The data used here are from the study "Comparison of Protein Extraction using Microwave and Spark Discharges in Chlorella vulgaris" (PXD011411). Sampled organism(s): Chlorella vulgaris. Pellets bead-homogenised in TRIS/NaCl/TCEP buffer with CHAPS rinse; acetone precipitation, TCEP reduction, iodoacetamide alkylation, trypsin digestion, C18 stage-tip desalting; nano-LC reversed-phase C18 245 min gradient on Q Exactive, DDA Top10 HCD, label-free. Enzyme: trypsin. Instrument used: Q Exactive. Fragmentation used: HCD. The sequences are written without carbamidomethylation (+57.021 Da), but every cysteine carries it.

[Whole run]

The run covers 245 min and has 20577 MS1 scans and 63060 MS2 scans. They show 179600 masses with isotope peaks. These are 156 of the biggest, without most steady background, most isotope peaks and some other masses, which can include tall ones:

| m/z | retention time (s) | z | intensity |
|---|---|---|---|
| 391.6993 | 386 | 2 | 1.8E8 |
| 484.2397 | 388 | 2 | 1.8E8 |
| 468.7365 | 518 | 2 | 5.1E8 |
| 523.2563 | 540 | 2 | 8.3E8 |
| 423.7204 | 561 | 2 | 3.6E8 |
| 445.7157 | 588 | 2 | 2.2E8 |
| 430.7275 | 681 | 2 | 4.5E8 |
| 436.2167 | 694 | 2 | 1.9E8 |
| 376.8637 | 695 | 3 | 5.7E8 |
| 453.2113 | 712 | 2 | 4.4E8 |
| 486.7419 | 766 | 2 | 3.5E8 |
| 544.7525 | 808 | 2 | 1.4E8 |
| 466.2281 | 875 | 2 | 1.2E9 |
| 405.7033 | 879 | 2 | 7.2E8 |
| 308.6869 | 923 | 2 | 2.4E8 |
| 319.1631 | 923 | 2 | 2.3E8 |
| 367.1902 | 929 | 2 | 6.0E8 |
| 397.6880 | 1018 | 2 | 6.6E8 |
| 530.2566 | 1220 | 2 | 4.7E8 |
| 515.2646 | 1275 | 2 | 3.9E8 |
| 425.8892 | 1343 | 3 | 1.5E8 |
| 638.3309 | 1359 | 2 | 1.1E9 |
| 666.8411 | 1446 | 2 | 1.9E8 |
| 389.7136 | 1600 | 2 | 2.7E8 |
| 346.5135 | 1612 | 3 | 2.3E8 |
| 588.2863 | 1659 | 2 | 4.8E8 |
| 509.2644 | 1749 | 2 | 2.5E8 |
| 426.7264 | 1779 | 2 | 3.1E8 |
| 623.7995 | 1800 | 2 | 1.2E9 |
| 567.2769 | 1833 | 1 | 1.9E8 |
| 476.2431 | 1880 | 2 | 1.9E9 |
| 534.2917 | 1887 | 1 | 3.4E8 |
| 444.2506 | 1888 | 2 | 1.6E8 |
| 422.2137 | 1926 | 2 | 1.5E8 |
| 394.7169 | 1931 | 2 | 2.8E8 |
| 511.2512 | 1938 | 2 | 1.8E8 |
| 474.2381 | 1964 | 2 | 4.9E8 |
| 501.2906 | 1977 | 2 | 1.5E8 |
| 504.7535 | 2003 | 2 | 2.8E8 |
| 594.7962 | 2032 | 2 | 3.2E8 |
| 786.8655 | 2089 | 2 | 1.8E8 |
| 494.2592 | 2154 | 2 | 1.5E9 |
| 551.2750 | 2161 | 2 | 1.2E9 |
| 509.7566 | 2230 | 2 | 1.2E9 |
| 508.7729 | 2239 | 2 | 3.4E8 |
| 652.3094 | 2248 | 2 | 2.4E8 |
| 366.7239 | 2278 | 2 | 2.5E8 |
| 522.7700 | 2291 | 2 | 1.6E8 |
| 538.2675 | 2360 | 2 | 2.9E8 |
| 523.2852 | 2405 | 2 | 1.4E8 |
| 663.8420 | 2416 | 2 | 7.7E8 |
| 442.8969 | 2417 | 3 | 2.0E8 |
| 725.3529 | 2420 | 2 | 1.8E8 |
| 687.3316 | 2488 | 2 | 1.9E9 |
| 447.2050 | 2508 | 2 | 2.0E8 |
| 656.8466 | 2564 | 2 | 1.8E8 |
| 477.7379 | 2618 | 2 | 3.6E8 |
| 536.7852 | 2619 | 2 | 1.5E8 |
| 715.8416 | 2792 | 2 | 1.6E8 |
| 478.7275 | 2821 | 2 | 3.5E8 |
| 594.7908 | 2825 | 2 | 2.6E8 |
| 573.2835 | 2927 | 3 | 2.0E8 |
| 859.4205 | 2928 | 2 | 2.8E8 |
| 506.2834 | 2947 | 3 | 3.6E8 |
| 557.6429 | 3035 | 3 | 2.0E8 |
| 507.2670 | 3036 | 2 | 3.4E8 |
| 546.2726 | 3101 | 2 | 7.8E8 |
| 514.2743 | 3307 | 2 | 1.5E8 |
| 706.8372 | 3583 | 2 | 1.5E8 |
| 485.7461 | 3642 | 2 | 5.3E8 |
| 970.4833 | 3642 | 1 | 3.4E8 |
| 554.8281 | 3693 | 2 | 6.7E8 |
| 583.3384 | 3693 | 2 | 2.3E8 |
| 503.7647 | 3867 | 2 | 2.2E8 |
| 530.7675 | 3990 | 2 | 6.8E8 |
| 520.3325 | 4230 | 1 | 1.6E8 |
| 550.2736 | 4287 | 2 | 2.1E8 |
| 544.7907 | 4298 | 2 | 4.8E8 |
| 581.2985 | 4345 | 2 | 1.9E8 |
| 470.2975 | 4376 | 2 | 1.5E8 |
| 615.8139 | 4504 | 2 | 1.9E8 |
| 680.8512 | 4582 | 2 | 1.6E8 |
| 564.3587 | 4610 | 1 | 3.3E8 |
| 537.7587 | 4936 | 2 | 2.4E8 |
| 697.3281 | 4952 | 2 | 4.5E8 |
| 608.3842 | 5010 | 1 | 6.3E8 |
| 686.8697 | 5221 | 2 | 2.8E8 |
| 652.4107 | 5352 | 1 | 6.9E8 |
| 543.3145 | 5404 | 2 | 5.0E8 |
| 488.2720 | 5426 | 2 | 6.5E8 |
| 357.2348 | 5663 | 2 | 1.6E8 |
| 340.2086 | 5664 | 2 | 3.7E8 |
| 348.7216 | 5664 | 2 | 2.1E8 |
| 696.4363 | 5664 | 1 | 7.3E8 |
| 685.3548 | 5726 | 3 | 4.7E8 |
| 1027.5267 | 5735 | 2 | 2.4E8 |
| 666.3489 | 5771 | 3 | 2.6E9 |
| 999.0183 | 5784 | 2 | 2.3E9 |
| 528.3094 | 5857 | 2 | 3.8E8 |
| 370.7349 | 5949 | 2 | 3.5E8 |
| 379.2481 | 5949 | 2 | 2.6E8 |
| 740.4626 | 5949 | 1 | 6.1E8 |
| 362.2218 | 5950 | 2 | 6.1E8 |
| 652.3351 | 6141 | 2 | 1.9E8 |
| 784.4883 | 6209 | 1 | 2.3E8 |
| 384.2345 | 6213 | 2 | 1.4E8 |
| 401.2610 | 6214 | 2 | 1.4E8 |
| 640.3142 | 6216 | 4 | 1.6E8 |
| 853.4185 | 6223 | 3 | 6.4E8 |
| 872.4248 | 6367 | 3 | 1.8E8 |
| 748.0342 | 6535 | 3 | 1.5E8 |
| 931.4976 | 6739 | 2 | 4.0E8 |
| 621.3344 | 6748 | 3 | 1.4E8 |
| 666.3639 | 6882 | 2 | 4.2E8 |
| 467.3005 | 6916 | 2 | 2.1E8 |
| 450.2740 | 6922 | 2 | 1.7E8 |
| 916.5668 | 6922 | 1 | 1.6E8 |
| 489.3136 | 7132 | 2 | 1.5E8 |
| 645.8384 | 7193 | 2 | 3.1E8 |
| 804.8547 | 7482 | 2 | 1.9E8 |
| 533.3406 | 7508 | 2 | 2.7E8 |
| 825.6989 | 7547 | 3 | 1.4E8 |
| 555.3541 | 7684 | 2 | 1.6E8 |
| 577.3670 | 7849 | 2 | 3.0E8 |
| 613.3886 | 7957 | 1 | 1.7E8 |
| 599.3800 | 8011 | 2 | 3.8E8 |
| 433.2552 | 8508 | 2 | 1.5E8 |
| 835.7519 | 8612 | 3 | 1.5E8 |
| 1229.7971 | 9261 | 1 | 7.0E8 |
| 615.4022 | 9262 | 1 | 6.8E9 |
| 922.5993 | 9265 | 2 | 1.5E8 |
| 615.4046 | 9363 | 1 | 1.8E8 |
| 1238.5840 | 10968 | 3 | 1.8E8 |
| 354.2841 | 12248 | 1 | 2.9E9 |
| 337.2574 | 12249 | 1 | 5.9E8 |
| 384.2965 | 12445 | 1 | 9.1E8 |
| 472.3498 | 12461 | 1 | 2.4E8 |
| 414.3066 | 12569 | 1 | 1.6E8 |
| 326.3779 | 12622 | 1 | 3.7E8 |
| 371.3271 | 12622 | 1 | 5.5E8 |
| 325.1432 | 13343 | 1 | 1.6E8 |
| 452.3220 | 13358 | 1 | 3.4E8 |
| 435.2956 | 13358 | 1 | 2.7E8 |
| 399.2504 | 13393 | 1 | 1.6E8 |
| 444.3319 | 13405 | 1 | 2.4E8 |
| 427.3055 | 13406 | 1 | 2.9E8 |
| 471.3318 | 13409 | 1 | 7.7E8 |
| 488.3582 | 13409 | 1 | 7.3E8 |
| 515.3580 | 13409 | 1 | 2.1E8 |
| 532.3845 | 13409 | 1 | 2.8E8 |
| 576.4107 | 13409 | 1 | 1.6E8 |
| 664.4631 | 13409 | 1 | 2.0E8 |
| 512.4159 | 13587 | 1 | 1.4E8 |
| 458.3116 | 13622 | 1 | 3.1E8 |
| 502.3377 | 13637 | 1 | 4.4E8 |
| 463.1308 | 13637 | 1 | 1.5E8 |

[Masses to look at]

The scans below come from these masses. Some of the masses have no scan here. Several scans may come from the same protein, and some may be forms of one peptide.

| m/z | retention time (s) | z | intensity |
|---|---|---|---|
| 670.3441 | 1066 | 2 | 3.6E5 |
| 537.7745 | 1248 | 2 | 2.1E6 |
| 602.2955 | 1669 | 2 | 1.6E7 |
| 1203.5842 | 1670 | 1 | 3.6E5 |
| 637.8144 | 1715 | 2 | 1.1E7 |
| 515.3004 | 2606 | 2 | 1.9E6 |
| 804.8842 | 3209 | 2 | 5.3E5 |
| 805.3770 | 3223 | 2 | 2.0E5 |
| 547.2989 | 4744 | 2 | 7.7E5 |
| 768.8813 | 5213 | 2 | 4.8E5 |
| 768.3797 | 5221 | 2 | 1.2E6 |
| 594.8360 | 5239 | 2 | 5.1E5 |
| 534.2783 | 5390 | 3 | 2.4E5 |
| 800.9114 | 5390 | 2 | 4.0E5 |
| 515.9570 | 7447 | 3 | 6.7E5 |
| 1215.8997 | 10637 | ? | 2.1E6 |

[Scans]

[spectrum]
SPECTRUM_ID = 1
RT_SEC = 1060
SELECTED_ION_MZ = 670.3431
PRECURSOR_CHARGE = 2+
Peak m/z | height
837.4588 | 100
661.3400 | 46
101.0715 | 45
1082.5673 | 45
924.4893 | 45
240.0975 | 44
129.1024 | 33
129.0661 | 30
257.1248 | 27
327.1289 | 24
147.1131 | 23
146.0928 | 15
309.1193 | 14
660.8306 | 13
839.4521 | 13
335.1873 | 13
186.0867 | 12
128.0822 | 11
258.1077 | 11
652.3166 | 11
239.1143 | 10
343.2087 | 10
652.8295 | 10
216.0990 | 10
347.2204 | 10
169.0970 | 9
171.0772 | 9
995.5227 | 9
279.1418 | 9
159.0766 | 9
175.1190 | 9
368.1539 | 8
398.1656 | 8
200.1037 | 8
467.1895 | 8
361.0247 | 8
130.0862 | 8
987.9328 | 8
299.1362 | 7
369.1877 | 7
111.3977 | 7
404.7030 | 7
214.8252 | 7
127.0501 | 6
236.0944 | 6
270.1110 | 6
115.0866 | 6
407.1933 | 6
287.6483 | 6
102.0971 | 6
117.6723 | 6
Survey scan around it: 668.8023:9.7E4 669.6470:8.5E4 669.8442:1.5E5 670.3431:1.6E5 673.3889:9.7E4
Candidate: QQSASPAPSAAPAR via the M+1 peak, 0.99
What each peak is: 837.46 y9; 101.07 a1; 1082.57 y12; 924.49 y10; 240.10 b2-NH3; 257.12 b2; 327.13 b3-NH3; 660.83 precursor-H2O 2+; 335.19 y7 2+; 239.11 b2-H2O; 343.21 y3; 216.10 int. QS; 169.10 int. PA; 995.52 y11; 159.08 int. SA; 175.12 y1; 398.17 b4-NH3

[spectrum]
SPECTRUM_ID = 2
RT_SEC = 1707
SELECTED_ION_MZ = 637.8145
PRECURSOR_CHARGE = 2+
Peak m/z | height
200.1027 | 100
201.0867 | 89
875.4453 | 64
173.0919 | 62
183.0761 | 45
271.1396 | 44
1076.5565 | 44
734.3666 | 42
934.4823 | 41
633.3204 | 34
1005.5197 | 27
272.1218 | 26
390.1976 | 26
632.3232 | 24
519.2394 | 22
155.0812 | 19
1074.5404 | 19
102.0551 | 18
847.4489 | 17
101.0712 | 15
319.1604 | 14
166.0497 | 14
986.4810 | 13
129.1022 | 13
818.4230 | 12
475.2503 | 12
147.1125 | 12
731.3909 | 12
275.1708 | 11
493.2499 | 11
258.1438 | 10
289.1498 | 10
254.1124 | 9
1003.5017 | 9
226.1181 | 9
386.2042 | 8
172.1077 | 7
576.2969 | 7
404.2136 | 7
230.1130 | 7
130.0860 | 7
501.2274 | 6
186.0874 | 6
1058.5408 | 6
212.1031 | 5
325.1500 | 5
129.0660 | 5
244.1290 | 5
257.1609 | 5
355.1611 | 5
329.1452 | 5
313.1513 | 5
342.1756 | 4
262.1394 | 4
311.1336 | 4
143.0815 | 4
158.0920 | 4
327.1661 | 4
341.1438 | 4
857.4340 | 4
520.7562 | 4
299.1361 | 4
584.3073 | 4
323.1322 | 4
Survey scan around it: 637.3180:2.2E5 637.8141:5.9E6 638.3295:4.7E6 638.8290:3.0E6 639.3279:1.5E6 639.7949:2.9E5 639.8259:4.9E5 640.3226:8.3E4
Candidate: AEAQGSVIEAGDK, 0.99
What each peak is: 200.10 int. AQ; 201.09 b2; 875.45 y9; 173.09 a2; 183.08 b2-H2O; 272.12 b3; 390.20 y4; 632.32 y6; 519.24 y5; 1074.54 y11; 102.06 E immonium; 101.07 Q immonium; 319.16 y3; 986.48 y10-NH3; 129.10 y1-H2O; 818.42 y8; 147.11 y1; 731.39 y7; 493.25 y10-H2O 2+; 254.11 b3-H2O; 1003.50 y10; 172.11 int. AQ-CO; 130.09 y1-NH3; 501.23 y5-H2O; 186.09 int. QG; 129.07 int. AG; 244.13 a3; 329.15 int. EAQ; 262.14 y2; 311.13 int. EAQ-H2O; 158.09 int. QG-CO; 857.43 y9-H2O

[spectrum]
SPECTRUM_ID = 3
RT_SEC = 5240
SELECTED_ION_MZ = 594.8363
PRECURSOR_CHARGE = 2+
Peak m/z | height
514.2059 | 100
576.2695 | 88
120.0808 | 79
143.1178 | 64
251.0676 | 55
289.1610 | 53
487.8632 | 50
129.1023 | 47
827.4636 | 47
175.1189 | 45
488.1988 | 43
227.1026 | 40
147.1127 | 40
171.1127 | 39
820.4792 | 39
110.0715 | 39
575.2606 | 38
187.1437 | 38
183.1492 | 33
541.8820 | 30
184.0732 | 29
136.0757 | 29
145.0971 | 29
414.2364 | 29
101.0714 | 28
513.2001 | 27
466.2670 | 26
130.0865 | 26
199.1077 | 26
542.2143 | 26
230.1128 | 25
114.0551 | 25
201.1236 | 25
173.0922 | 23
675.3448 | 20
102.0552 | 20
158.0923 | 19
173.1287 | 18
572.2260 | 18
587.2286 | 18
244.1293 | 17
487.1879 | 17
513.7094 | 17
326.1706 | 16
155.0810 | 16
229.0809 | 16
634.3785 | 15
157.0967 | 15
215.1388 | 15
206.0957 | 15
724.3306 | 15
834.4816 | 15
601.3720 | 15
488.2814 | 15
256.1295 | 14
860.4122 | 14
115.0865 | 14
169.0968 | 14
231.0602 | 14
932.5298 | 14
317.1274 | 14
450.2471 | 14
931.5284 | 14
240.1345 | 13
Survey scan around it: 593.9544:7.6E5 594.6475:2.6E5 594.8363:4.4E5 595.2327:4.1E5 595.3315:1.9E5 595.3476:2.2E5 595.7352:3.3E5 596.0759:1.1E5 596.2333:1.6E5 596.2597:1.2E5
Candidate: GLSPEQVAFLK, 0.90
What each peak is: 120.08 F immonium; 143.12 a2; 129.10 y1-H2O; 147.11 y1; 171.11 b2; 101.07 Q immonium; 466.27 y8 2+; 130.09 y1-NH3; 102.06 E immonium; 834.48 y7; 932.53 y8 13C; 931.53 y8; 240.13 b3-H2O

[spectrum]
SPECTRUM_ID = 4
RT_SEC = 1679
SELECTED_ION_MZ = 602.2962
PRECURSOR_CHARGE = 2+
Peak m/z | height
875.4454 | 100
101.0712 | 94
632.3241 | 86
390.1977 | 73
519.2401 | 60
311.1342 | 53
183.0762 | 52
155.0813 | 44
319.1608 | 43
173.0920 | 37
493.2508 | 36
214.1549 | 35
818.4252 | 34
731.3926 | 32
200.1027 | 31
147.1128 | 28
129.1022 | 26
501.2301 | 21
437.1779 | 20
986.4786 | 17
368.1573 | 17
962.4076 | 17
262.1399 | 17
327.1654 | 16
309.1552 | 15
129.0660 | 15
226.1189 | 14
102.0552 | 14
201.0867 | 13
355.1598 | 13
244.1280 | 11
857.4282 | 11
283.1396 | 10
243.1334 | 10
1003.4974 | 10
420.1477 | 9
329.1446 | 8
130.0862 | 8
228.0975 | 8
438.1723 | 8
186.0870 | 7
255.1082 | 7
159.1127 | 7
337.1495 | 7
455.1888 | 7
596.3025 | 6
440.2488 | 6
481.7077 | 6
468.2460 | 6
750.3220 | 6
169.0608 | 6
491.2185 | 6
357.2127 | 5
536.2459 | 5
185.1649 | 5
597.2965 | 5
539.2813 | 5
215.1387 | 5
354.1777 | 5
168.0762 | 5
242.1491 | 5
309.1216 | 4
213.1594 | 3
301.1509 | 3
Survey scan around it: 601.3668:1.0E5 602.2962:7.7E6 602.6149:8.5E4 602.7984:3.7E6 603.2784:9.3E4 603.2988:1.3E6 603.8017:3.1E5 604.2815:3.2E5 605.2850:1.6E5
Relative to scan 2, the neutral mass is about 71.04 Da lighter. The peaks in common include scan 2's y3, y4, y5, y6, y7, y8, y9 and y10. Shifted by that mass: scan 2's b3 to 201.09 (b2 here).
Candidate: EAQGSVIEAGDK, 0.99
What each peak is: 875.45 y9; 101.07 Q immonium; 632.32 y6; 390.20 y4; 519.24 y5; 311.13 b3-H2O; 183.08 b2-H2O; 319.16 y3; 173.09 a2; 493.25 y10-H2O 2+; 818.43 y8; 731.39 y7; 200.10 int. AQ; 147.11 y1; 129.10 y1-H2O; 501.23 y5-H2O; 986.48 y10-NH3; 368.16 b4-H2O; 262.14 y2; 129.07 int. AG; 102.06 a1; 201.09 b2; 244.13 y2-H2O; 857.43 y9-H2O; 243.13 int. IE; 1003.50 y10; 329.14 b3; 130.09 y1-NH3; 186.09 int. QG; 455.19 b5-H2O; 357.21 int. GSVI; 185.16 int. VI-CO; 215.14 int. IE-CO; 213.16 int. VI; 301.15 a3

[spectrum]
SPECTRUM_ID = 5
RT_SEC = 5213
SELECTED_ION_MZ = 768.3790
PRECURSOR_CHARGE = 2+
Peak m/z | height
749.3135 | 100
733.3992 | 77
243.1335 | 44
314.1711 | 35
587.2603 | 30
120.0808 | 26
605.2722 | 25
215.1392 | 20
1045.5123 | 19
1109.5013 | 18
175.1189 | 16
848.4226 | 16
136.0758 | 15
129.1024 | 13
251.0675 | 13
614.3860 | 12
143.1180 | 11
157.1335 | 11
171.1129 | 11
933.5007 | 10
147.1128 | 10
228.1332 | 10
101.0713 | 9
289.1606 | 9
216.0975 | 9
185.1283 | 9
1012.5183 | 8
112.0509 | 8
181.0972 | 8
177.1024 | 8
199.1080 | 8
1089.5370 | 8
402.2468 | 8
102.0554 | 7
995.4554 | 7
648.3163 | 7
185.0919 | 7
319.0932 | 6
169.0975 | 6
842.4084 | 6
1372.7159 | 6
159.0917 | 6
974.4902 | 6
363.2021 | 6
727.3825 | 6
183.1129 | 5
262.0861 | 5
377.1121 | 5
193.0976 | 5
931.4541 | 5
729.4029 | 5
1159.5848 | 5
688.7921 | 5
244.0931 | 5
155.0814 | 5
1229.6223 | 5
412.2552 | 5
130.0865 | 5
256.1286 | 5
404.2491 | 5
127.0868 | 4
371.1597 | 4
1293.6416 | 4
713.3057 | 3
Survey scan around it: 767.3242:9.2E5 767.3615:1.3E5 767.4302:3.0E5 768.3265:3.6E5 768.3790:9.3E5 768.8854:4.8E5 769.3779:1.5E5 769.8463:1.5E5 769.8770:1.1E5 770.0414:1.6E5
Candidate: LEALNM(ox)DPSFLNR, 0.99
What each peak is: 733.40 y6; 243.13 b2; 314.17 b3; 120.08 F immonium; 215.14 a2; 1045.51 y9-CH4SO; 1109.50 y9; 175.12 y1; 848.42 y7; 289.16 y2; 402.25 y3; 102.06 E immonium; 995.46 y8; 377.11 int. NM(ox)D; 1229.62 y11-CH4SO; 1293.64 y11

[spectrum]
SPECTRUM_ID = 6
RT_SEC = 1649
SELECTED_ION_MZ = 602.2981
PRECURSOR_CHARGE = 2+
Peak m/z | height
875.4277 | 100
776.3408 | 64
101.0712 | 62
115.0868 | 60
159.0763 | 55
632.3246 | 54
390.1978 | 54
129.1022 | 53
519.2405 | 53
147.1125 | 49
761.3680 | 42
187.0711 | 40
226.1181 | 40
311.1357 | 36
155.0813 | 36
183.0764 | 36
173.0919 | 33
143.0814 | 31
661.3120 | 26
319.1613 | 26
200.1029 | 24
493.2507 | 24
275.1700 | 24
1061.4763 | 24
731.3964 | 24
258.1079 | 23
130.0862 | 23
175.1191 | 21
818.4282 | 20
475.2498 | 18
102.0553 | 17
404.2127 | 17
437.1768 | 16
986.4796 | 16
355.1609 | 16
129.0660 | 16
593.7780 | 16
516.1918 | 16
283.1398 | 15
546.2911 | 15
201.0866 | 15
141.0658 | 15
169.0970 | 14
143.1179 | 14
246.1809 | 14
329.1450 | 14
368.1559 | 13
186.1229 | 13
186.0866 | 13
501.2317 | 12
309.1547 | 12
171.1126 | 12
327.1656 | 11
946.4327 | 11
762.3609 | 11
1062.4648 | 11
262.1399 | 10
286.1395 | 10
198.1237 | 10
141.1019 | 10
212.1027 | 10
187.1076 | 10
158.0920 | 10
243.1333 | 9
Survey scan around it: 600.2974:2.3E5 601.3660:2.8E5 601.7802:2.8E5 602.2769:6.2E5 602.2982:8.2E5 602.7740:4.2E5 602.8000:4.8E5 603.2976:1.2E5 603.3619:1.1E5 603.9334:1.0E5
Same precursor as scan 4. Recurring here: scan 4's y1, y2, y3, y4, y5, y6, y7 and y8.
Candidate: EAQGSVIEAGDK, 0.99
What each peak is: 101.07 Q immonium; 632.32 y6; 390.20 y4; 129.10 y1-H2O; 519.24 y5; 147.11 y1; 311.14 b3-H2O; 183.08 b2-H2O; 173.09 a2; 319.16 y3; 493.25 y10-H2O 2+; 731.40 y7; 258.11 int. EAG; 130.09 y1-NH3; 818.43 y8; 102.06 a1; 986.48 y10-NH3; 593.78 precursor-NH3 2+; 201.09 b2; 329.15 b3; 368.16 b4-H2O; 501.23 y5-H2O; 262.14 y2

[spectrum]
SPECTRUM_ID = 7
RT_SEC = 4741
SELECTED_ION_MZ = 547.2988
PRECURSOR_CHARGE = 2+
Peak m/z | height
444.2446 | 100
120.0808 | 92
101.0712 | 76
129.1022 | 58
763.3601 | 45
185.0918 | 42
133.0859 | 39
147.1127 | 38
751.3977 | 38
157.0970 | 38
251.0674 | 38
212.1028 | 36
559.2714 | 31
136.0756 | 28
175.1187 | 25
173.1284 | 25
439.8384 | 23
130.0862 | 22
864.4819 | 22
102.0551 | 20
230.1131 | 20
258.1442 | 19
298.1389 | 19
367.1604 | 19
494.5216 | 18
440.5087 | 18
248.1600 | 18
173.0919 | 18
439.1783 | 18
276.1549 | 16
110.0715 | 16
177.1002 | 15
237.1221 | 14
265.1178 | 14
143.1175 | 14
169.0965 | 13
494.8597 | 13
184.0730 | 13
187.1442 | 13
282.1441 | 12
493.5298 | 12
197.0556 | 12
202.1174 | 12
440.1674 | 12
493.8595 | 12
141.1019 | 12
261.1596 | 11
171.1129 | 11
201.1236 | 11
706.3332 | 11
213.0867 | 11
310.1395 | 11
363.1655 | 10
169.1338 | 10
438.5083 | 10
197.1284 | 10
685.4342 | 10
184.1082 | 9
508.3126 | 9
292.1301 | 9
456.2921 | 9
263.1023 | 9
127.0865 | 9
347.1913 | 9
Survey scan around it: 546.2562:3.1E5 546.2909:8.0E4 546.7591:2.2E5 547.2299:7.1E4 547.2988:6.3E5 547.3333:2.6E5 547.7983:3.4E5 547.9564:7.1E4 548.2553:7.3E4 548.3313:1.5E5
Candidate: unassigned

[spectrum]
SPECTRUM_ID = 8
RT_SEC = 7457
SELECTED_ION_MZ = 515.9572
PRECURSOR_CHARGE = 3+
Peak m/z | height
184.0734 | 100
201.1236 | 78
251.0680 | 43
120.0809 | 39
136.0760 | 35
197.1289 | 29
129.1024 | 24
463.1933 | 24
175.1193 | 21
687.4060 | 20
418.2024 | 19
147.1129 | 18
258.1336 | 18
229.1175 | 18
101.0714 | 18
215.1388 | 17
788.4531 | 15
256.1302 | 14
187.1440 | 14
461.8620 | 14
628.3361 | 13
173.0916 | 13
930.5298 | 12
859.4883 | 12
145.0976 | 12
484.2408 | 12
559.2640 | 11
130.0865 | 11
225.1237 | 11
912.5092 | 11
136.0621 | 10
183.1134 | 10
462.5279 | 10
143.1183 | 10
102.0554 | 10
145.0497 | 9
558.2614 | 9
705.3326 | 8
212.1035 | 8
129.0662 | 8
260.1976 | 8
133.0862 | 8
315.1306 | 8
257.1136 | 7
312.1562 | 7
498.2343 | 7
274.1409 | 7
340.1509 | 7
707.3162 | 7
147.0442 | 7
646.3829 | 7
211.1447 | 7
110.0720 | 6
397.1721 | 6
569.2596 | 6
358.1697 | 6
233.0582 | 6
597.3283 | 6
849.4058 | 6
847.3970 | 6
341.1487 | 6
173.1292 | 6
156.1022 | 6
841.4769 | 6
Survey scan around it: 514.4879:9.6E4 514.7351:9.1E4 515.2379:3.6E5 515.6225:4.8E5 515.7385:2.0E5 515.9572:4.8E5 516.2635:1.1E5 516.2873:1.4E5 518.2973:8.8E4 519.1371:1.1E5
Candidate: DLTATIAATGQEILK via the M+1 peak, 0.99
What each peak is: 201.12 a2; 129.10 y1-H2O; 687.41 y6; 147.11 y1; 229.12 b2; 101.07 Q immonium; 788.45 y7; 256.13 int. TAT-H2O; 187.14 y3 2+; 930.53 y9; 859.49 y8; 484.24 b5-H2O; 130.09 y1-NH3; 912.51 y9-H2O; 102.06 E immonium; 260.20 y2; 315.13 int. GQE; 312.16 b3-H2O; 274.14 int. TAT; 358.17 int. ATGQ; 597.33 b6-H2O; 841.48 y8-H2O

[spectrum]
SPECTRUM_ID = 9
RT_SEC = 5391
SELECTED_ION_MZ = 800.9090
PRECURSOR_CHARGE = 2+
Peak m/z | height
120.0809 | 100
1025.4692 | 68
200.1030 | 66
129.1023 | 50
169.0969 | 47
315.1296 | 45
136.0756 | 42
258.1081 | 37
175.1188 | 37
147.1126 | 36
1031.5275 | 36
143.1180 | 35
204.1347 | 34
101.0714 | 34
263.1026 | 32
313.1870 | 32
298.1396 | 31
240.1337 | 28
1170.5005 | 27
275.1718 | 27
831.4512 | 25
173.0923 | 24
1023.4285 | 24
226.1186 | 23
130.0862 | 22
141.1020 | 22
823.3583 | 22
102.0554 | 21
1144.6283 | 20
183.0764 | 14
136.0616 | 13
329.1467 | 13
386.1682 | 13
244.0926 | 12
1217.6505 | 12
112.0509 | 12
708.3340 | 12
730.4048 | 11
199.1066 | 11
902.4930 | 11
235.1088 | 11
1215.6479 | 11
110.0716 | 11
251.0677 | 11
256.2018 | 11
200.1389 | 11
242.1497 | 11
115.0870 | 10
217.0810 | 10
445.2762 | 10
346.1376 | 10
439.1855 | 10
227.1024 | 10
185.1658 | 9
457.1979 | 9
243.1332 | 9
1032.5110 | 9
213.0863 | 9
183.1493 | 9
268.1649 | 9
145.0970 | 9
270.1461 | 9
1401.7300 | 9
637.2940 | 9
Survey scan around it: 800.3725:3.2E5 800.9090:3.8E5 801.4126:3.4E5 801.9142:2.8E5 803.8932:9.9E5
Candidate: AQDAALEATGLDGLAGK, 0.99
What each peak is: 200.10 b2; 129.10 y1-H2O; 315.13 b3; 258.11 int. DAA; 147.11 y1; 1031.53 y11; 204.13 y2; 101.07 Q immonium; 275.17 y3; 831.45 y9; 130.09 y1-NH3; 102.06 E immonium; 1144.63 y12; 183.08 b2-NH3; 386.17 b4; 730.40 y8; 902.49 y10; 1215.65 y13; 242.15 int. GLA; 445.28 y5; 439.19 b5-H2O; 457.20 b5; 1401.73 y15

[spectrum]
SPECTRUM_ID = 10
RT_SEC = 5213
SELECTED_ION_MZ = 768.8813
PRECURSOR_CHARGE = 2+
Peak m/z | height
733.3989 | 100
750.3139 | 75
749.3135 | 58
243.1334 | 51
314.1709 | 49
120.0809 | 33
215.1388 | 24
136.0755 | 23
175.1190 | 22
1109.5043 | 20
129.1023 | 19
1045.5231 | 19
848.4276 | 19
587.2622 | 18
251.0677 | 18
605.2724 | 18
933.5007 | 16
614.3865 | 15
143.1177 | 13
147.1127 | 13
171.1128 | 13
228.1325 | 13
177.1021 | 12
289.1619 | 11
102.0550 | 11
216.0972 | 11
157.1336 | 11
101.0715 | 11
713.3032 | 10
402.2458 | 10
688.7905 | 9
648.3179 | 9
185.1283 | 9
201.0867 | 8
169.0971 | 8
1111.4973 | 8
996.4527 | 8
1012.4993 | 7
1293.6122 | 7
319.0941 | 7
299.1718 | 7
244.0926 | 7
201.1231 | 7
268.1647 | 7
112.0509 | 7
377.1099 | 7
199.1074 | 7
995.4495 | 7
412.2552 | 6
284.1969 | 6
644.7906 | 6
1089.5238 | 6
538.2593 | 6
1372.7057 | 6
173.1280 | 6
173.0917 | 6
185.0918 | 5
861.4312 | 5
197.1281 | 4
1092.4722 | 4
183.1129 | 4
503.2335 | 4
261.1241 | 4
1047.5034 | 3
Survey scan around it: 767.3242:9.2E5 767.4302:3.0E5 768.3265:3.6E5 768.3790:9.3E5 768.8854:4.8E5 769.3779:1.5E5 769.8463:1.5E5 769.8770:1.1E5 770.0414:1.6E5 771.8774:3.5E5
Candidate: LEALNM(ox)DPSFLNR via the M+1 peak, 0.99
What each peak is: 733.40 y6; 243.13 b2; 314.17 b3; 120.08 F immonium; 215.14 a2; 175.12 y1; 1109.50 y9; 848.43 y7; 289.16 y2; 102.06 E immonium; 402.25 y3; 299.17 int. ALN; 377.11 int. NM(ox)D; 1092.47 y9-NH3

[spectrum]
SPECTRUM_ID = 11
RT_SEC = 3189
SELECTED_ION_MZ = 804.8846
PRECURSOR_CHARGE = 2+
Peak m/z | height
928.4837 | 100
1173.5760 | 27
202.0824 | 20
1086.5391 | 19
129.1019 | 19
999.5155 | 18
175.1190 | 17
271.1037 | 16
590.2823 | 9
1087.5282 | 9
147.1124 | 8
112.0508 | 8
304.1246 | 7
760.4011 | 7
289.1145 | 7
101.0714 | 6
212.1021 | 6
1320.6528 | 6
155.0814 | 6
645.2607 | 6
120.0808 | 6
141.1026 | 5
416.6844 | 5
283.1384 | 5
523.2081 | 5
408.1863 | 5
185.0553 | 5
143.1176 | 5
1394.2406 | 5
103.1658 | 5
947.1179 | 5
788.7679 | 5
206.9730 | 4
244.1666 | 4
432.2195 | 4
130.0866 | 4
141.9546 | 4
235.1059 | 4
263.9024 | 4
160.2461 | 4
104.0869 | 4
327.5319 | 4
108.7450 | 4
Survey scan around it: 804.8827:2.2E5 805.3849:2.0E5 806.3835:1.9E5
Candidate: SNSFSSAPAGLSAEQR, 0.99
What each peak is: 928.48 y9; 1173.58 y12; 202.08 b2; 1086.54 y11; 999.52 y10; 175.12 y1; 271.10 b3-H2O; 590.28 y5; 760.40 y7; 289.11 b3; 101.07 Q immonium; 1320.65 y13; 120.08 F immonium; 523.21 b5; 185.06 b2-NH3; 432.22 y3; 235.11 int. SF

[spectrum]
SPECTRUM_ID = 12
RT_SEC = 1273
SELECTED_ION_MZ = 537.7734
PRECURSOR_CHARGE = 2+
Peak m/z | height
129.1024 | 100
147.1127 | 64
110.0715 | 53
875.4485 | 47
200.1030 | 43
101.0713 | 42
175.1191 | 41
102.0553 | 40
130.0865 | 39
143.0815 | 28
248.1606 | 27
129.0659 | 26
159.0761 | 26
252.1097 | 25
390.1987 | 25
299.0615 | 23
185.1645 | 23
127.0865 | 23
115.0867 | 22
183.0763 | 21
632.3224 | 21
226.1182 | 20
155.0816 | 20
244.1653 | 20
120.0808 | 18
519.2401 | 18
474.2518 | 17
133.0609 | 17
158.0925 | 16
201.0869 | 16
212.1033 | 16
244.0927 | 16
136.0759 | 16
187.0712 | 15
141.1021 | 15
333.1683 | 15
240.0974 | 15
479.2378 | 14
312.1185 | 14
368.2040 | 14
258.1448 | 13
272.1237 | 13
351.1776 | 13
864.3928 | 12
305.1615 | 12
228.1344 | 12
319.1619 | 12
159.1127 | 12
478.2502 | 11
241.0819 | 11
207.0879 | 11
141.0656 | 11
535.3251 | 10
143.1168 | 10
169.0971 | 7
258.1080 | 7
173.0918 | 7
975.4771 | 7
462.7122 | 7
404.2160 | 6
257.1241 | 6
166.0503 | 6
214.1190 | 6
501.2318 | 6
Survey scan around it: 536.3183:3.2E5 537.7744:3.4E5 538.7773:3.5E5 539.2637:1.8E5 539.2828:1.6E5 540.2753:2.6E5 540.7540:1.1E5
Against scan 4, this peptide measures about 129.05 Da lighter. The peaks in common include scan 4's y1, y3, y4, y5, y6 and y9. Moved by the same mass: that scan's b3 to 200.10 (b2 here).
Candidate: AQGSVIEAGDK, 0.99
What each peak is: 129.10 y1-H2O; 147.11 y1; 875.45 y9; 200.10 b2; 101.07 Q immonium; 102.06 E immonium; 130.09 y1-NH3; 390.20 y4; 183.08 b2-NH3; 632.32 y6; 519.24 y5; 244.09 int. AGD; 240.10 b3-NH3; 319.16 y3; 258.11 int. EAG; 257.12 b3; 501.23 y5-H2O

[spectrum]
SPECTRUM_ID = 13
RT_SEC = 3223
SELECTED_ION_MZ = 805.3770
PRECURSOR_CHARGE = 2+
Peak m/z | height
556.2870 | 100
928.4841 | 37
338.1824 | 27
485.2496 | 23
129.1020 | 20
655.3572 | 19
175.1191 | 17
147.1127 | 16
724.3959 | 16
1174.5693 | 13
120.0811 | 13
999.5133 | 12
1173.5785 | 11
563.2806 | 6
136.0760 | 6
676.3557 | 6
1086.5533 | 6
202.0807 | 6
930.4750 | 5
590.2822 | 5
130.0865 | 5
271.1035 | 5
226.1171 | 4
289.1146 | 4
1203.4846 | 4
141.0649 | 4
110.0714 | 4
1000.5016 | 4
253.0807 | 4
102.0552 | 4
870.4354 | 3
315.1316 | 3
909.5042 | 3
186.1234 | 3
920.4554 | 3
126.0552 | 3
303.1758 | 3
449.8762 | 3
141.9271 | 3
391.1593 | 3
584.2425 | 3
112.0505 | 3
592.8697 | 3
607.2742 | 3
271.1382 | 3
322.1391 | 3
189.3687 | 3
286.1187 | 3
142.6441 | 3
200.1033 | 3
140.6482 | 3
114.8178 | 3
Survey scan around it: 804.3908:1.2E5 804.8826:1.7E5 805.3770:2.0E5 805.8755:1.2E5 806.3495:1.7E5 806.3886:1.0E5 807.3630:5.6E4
Candidate: SNSFSSAPAGLSAEQR via the M+1 peak, 0.90
What each peak is: 928.48 y9; 485.25 y4-H2O; 175.12 y1; 120.08 F immonium; 999.51 y10; 1173.58 y12; 1086.55 y11; 202.08 b2; 590.28 y5; 271.10 b3-H2O; 226.12 int. PAG; 289.11 b3; 102.06 E immonium; 303.18 y2; 322.14 int. SFS

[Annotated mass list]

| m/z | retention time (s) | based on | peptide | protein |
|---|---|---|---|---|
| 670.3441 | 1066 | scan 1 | QQSASPAPSAAPAR via the M+1 peak | CBM20 domain-containing protein (A0A9D4TP61) |
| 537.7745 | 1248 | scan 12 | AQGSVIEAGDK | Limiting CO2-inducible protein B/C beta carbonyic anhydrase domain-containing protein (A0A9D4TGW2) |
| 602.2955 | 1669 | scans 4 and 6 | EAQGSVIEAGDK | Limiting CO2-inducible protein B/C beta carbonyic anhydrase domain-containing protein (A0A9D4TGW2) |
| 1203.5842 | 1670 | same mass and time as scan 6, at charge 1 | EAQGSVIEAGDK | Limiting CO2-inducible protein B/C beta carbonyic anhydrase domain-containing protein (A0A9D4TGW2) |
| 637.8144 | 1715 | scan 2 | AEAQGSVIEAGDK | Limiting CO2-inducible protein B/C beta carbonyic anhydrase domain-containing protein (A0A9D4TGW2) |
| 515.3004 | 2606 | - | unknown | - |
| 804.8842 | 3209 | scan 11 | SNSFSSAPAGLSAEQR | CBM20 domain-containing protein (A0A9D4TP61) |
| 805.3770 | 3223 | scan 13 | SNSFSSAPAGLSAEQR via the M+1 peak | CBM20 domain-containing protein (A0A9D4TP61) |
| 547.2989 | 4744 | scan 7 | unknown | - |
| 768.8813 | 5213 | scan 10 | LEALNM(ox)DPSFLNR via the M+1 peak | ABC transporter domain-containing protein (A0A9D4TR65) |
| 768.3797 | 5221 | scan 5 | LEALNM(ox)DPSFLNR | ABC transporter domain-containing protein (A0A9D4TR65) |
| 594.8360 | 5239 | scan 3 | GLSPEQVAFLK | CBM20 domain-containing protein (A0A9D4TP61) |
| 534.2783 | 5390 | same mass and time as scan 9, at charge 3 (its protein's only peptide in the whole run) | AQDAALEATGLDGLAGK | Uncharacterized protein (A0A9D4TSQ5) (rests on one peptide) |
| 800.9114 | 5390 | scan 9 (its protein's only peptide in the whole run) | AQDAALEATGLDGLAGK | Uncharacterized protein (A0A9D4TSQ5) (rests on one peptide) |
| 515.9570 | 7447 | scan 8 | DLTATIAATGQEILK via the M+1 peak | ABC transporter domain-containing protein (A0A9D4TR65) |
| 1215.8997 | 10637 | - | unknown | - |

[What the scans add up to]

- Scans 1, 3, 11 and 13: 3 peptides of CBM20 domain-containing protein (D9Q98_005287, A0A9D4TP61). These scans cover residues 361-374, 504-519 and 555-565 of its 570 residues.
- Scans 2, 4, 6 and 12: 3 peptides of Limiting CO2-inducible protein B/C beta carbonyic anhydrase domain-containing protein (D9Q98_008914, A0A9D4TGW2). These scans cover residues 50-62 of its 482 residues.
- Scans 5, 8 and 10: 2 peptides of ABC transporter domain-containing protein (D9Q98_004153, A0A9D4TR65). These scans cover residues 1837-1851 and 1961-1973 of its 2081 residues.